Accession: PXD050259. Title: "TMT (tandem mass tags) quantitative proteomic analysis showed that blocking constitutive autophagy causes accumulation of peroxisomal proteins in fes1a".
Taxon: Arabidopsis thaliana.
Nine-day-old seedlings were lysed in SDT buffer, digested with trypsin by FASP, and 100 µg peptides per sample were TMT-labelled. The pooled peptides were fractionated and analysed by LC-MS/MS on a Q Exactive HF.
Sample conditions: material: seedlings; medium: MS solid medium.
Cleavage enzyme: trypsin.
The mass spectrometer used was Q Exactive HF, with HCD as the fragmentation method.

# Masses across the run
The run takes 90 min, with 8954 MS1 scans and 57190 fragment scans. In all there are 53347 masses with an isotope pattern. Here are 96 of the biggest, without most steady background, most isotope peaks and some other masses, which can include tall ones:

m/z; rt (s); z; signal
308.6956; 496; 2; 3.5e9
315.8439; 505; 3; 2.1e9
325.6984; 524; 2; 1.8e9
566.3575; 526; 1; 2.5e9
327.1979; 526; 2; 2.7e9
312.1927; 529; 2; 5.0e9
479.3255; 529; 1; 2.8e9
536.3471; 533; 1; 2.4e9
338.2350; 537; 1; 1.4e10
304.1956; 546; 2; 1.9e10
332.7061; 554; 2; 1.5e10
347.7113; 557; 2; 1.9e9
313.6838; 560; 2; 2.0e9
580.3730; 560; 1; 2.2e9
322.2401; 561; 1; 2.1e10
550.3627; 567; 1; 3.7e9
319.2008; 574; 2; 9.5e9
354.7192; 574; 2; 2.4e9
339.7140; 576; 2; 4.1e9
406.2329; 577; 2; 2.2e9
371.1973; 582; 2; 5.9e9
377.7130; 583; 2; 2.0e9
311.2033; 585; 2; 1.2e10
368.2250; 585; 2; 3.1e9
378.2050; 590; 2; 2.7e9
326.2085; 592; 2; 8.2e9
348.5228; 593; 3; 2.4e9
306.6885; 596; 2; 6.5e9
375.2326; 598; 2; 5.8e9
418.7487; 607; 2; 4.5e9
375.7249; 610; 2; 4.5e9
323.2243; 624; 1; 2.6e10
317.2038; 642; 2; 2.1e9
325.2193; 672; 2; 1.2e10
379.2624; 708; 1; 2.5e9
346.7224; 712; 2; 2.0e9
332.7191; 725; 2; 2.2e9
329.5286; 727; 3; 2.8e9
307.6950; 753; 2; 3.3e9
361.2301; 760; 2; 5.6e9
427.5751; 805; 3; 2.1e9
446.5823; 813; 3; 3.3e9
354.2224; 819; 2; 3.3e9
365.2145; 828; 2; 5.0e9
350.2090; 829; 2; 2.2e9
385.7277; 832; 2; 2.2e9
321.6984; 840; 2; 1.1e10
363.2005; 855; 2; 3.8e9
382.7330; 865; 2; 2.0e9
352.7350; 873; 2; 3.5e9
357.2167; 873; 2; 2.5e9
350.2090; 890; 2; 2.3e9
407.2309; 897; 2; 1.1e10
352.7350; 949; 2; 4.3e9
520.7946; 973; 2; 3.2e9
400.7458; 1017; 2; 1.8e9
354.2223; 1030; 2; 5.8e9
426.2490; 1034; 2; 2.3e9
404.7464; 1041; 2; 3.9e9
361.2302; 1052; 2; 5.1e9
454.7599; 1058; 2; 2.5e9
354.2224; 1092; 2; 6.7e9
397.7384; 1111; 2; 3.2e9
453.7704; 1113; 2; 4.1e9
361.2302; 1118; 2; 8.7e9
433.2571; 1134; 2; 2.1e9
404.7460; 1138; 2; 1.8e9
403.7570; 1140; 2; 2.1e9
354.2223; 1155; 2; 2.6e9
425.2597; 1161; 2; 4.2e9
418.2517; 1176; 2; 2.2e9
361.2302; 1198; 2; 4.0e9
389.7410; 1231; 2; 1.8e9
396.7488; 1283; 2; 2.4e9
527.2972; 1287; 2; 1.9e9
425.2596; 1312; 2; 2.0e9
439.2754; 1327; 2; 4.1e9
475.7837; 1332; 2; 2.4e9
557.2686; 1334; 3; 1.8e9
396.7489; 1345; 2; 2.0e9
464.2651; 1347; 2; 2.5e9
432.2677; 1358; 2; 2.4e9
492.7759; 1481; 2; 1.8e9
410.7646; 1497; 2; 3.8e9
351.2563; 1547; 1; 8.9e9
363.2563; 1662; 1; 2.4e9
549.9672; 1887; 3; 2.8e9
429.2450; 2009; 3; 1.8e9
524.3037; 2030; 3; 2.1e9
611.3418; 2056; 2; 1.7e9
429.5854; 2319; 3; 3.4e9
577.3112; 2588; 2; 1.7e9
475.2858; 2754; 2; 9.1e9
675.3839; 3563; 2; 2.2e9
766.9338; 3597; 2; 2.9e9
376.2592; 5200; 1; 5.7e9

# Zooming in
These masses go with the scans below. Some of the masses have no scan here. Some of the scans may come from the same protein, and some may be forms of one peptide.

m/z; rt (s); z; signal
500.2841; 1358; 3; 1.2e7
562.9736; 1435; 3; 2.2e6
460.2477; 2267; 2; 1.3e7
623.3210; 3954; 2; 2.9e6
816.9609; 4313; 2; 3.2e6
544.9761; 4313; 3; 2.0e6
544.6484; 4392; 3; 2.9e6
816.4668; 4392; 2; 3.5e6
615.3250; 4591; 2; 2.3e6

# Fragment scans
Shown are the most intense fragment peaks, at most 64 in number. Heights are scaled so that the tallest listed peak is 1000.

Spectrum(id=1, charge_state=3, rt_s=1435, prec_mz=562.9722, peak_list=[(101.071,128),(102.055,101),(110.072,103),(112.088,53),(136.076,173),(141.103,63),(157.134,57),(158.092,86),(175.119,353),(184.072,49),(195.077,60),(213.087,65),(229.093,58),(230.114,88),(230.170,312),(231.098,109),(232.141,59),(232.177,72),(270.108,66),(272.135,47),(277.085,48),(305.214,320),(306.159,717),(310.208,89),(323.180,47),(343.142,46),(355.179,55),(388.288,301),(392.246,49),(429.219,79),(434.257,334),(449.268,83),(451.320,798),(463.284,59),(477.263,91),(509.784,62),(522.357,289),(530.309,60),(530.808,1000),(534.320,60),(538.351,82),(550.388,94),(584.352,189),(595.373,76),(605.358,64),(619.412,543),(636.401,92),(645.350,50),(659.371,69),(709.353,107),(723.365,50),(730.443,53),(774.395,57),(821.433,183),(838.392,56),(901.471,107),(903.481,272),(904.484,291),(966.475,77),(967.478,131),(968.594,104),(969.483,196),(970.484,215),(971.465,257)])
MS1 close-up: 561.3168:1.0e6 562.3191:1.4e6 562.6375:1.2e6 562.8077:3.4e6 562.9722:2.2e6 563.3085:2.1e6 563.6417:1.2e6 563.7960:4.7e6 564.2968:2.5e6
Fragment ions: y1 (451.320) | y2 (522.357) | y3 (619.412) | y3²⁺ (310.208) | b1 (434.257) | b3 (709.353) | b4 (838.392) | y4-NH3 (730.443) | b3-CH4SO (645.350) | b4-CH4SO (774.395) | a2 (534.320) | Imm-Q (101.071) | Imm-E (102.055) | whole tag (305.214)
Putative peptide: (tmtpro)-EQM(ox)ETQPAK(tmtpro) picked at isotope +1
P(correct): 0.99

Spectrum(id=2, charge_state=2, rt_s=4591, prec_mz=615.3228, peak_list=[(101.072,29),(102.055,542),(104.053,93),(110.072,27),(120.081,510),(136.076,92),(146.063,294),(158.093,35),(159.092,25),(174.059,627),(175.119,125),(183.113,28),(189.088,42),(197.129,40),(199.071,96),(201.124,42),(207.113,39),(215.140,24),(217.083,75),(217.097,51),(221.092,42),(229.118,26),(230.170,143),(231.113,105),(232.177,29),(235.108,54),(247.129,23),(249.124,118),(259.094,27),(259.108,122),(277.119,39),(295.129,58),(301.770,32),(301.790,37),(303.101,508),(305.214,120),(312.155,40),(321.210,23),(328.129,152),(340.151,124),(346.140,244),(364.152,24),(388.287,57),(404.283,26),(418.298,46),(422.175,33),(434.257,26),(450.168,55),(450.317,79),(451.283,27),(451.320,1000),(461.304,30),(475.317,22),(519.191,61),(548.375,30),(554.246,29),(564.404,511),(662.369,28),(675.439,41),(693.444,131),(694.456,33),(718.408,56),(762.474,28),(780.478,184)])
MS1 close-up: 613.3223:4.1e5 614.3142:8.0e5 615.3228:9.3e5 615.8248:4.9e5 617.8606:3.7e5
Fragment ions: y1 (451.320) | y2 (564.404) | y3 (693.444) | y4 (780.478) | b1 (174.059) | b2 (303.101) | b3 (450.168) | y3-H2O (675.439) | y4-H2O (762.474) | b4-H2O (519.191) | a1 (146.063) | a3 (422.175) | internal SE-CO (189.088) | internal SE-H2O (199.071) | internal FS-CO (207.113) | internal SE (217.083) | internal FS-H2O (217.097) | internal FS (235.108) | internal EF-CO (249.124) | internal EF-H2O (259.108) | internal EF (277.119) | internal EFS-H2O (346.140) | internal EFS (364.152) | Imm-E (102.055) | Imm-M (104.053) | Imm-F (120.081) | whole tag (305.214)
Putative peptide: (ac)-MEFSELK(tmtpro)
P(correct): 0.85

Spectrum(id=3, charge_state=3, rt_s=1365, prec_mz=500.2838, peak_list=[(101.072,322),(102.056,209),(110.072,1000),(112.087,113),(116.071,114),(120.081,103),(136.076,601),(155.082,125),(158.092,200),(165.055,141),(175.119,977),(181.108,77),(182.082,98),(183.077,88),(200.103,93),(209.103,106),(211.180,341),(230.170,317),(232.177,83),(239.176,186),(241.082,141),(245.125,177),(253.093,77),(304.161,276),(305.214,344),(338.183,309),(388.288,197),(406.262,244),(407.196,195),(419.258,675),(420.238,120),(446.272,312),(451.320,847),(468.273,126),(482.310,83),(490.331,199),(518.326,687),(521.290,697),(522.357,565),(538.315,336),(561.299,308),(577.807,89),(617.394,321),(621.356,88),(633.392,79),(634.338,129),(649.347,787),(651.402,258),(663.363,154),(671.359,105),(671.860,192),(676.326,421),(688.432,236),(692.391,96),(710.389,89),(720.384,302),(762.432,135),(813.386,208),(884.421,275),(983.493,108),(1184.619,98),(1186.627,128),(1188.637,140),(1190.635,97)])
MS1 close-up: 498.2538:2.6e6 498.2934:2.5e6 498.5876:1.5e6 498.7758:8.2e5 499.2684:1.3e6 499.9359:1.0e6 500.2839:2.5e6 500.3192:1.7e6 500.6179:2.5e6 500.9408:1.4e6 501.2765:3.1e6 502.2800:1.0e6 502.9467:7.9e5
Fragment ions: y1 (451.320) | y2 (522.357) | y3 (651.402) | b1 (406.262) | b2 (521.290) | b3 (649.347) | b4 (720.384) | y3-H2O (633.392) | y4-NH3 (762.432) | a3 (621.356) | a4 (692.391) | Imm-Q (101.072) | Imm-E (102.056) | whole tag (305.214)
Putative peptide: (tmtpro)-TDQAQEAK(tmtpro)
P(correct): 0.99

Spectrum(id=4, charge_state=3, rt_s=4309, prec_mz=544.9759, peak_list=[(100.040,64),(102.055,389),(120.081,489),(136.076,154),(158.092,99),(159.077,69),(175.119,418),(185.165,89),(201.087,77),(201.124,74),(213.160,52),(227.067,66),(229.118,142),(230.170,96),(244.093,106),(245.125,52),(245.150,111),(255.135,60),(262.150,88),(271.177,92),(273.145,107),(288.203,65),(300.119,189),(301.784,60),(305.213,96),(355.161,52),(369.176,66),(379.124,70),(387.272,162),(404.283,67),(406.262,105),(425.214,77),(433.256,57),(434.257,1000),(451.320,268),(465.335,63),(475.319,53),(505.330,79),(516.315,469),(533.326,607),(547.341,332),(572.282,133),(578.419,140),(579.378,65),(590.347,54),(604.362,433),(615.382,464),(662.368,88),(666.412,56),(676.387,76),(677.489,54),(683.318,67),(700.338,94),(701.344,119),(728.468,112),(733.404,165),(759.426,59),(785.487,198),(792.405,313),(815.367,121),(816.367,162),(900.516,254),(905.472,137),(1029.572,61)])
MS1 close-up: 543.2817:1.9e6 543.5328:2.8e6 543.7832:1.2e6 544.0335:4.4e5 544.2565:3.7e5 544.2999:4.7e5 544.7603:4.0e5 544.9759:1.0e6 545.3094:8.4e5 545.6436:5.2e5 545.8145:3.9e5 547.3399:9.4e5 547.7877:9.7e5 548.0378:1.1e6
Fragment ions: y1 (175.119) | y2 (288.203) | y3 (387.272) | y4 (516.315) | y5 (615.382) | y6 (728.468) | y7 (785.487) | y8 (900.516) | b1 (434.257) | b2 (533.326) | b3 (604.362) | b4 (733.404) | y1-NH3 (158.092) | y2-NH3 (271.177) | a1 (406.262) | a2 (505.330) | internal LV-CO (185.165) | internal AE (201.087) | internal VE-CO (201.124) | internal LV (213.160) | internal VE (229.118) | Imm-E (102.055) | whole tag (305.213)
Putative peptide: (tmtpro)-EVAEN(deam)GLVEVLR
P(correct): 0.99

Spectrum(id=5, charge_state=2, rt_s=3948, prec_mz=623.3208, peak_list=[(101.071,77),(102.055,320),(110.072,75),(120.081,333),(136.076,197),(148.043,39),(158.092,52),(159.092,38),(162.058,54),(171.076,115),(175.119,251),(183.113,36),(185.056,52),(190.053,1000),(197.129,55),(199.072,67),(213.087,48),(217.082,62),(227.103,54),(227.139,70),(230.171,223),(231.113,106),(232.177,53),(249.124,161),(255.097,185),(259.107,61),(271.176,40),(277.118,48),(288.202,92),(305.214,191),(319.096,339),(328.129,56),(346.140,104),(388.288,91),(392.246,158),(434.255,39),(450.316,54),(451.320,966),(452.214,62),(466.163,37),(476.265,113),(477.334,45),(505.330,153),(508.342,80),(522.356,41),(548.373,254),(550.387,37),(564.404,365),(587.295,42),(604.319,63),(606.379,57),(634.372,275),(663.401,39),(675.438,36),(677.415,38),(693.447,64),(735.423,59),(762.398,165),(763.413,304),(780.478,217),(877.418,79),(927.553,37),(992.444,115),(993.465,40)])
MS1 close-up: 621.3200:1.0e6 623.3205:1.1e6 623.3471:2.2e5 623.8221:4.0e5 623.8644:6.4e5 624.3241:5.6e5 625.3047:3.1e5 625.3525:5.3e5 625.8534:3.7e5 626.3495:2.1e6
Compared with scan 2, the neutral mass is about 16.00 Da heavier. Shared peaks include scan 2's y1, y2, y3 and y4. Moved by the same mass: that scan's b1 to 190.053, b2 to 319.096, b3 to 466.163.
Fragment ions: y1 (451.320) | y2 (564.404) | y3 (693.447) | y4 (780.478) | y5 (927.553) | b1 (190.053) | b2 (319.096) | b3 (466.163) | y3-H2O (675.438) | b2-CH4SO (255.097) | a1 (162.058) | Imm-E (102.055) | Imm-F (120.081) | whole tag (305.214)
Putative peptide: (ac)-M(ox)EFSELK(tmtpro)
P(correct): 0.90

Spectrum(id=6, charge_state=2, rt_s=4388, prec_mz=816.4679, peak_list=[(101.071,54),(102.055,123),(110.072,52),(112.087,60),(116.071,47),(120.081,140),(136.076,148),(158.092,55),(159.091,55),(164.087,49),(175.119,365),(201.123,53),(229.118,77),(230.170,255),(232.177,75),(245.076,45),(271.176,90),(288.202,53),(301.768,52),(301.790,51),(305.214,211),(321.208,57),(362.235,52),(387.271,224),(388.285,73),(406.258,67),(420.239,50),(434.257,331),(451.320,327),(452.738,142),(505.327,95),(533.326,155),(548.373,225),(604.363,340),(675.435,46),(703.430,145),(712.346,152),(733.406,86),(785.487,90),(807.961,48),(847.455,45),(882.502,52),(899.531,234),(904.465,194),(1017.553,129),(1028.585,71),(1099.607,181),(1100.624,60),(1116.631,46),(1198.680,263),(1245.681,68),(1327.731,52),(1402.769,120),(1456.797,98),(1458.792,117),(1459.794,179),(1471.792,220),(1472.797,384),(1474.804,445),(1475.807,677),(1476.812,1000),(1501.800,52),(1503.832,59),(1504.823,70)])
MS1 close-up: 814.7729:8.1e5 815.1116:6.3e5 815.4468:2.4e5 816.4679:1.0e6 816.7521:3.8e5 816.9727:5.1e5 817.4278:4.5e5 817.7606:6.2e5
Compared with scan 4, this peptide measures about 0.98 Da lighter. Recurring here: scan 4's b1, b2, b3, b4, y1, y2, y3 and y7. Moved by the same mass: that scan's y8 to 899.531.
Fragment ions: y1 (175.119) | y2 (288.202) | y3 (387.271) | y7 (785.487) | y8 (899.531) | y10 (1099.607) | y11 (1198.680) | b1 (434.257) | b2 (533.326) | b3 (604.363) | b4 (733.406) | b5 (847.455) | b6 (904.465) | b7 (1017.553) | b8 (1116.631) | y1-NH3 (158.092) | y2-NH3 (271.176) | y8-NH3 (882.502) | a1 (406.258) | a2 (505.327) | precursor-NH3²⁺ (807.961) | Imm-E (102.055) | Imm-R-NH3 (112.087) | whole tag (305.214)
Putative peptide: (tmtpro)-EVAENGLVEVLR
P(correct): 0.99

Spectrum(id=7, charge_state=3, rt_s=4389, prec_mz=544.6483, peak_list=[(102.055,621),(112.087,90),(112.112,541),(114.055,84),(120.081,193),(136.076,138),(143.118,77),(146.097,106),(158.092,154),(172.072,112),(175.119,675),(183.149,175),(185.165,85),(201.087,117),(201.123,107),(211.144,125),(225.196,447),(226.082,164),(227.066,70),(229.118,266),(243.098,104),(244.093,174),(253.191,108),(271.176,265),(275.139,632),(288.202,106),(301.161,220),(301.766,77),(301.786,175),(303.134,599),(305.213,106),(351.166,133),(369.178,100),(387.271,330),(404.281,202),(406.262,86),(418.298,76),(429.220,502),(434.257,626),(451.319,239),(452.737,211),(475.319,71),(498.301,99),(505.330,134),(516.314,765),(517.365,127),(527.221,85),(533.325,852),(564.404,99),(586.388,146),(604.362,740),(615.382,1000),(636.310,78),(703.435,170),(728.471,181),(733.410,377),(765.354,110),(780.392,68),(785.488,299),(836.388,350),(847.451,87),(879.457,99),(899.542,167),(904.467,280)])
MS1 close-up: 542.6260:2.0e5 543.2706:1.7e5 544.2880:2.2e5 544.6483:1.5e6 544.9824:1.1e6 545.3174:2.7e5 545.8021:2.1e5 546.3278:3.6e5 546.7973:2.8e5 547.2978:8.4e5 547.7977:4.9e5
The same neutral mass as scan 6, in a different charge state and at about the same time. The peaks in common include scan 6's b3, b4, b5, b6, y1, y2, y3 and y7.
Fragment ions: y1 (175.119) | y2 (288.202) | y3 (387.271) | y4 (516.314) | y5 (615.382) | y6 (728.471) | y7 (785.488) | b1 (434.257) | b2 (533.325) | b3 (604.362) | b4 (733.410) | b5 (847.451) | b6 (904.467) | y1-NH3 (158.092) | y2-NH3 (271.176) | y4-H2O (498.301) | a1 (406.262) | a2 (505.330) | internal NG (172.072) | internal AE (201.087) | internal VE-CO (201.123) | internal EN-H2O (226.082) | internal VE (229.118) | internal EN (244.093) | Imm-E (102.055) | Imm-R-NH3 (112.087) | whole tag (305.213)
Putative peptide: (tmtpro)-EVAENGLVEVLR
P(correct): 0.99

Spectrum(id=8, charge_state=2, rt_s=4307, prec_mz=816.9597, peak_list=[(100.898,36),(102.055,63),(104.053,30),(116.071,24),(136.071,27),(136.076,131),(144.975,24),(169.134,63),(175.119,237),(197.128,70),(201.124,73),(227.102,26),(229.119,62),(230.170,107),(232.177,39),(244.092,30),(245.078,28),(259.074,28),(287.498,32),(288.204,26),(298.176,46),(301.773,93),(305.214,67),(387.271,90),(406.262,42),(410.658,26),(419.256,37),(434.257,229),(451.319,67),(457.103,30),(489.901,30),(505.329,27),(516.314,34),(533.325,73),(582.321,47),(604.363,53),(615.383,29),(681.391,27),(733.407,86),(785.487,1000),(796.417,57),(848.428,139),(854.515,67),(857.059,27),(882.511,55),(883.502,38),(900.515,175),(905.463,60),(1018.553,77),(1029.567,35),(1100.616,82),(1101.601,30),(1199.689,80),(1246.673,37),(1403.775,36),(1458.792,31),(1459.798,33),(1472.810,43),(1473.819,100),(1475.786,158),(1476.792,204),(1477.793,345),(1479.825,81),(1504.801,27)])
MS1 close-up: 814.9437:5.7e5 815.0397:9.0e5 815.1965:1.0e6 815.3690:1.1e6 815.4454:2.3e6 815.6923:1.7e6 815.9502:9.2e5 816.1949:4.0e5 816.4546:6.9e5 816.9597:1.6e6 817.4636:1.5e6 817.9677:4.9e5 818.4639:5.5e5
Same neutral mass as scan 4, in a different charge state and at about the same time. The peaks in common include that scan's b4, y1, y2, y3, y4, y5, y7 and y8.
Fragment ions: y1 (175.119) | y2 (288.204) | y3 (387.271) | y4 (516.314) | y5 (615.383) | y7 (785.487) | y8 (900.515) | y9 (1029.567) | b1 (434.257) | b2 (533.325) | b3 (604.363) | b4 (733.407) | b5 (848.428) | b6 (905.463) | b7 (1018.553) | b11 (1458.792) | y8-H2O (882.511) | y8-NH3 (883.502) | a1 (406.262) | a2 (505.329) | internal VE-CO (201.124) | internal VE (229.119) | internal EN(deam) (245.078) | Imm-E (102.055) | whole tag (305.214) | b11 13C (1459.798)
Putative peptide: (tmtpro)-EVAEN(deam)GLVEVLR
P(correct): 0.99

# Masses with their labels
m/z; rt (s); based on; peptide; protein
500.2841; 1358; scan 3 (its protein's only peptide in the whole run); (tmtpro)-TDQAQEAK(tmtpro); SRP9 (rests on one peptide)
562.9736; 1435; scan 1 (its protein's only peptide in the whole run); (tmtpro)-EQM(ox)ETQPAK(tmtpro) picked at isotope +1; SRP9 (rests on one peptide)
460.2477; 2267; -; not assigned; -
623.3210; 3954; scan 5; (ac)-M(ox)EFSELK(tmtpro); hypothetical protein (A0A7G2EWY9)
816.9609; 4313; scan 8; (tmtpro)-EVAEN(deam)GLVEVLR; hypothetical protein (A0A7G2EWY9)
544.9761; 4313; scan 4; (tmtpro)-EVAEN(deam)GLVEVLR; hypothetical protein (A0A7G2EWY9)
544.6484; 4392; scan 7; (tmtpro)-EVAENGLVEVLR; hypothetical protein (A0A7G2EWY9)
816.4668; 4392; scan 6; (tmtpro)-EVAENGLVEVLR; hypothetical protein (A0A7G2EWY9)
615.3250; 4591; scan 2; (ac)-MEFSELK(tmtpro); hypothetical protein (A0A7G2EWY9)

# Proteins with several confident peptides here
- Scans 1 and 3: 2 peptides of Signal recognition particle 9 kDa protein (SRP9, Q9SMU7). These scans cover residues 53-60 and 88-96 of its 103 residues.
- Scans 2, 4, 5, 6, 7 and 8: 2 peptides of hypothetical protein (AT9943_LOCUS13494, A0A7G2EWY9). These scans cover residues 43-49 and 233-244 of its 880 residues.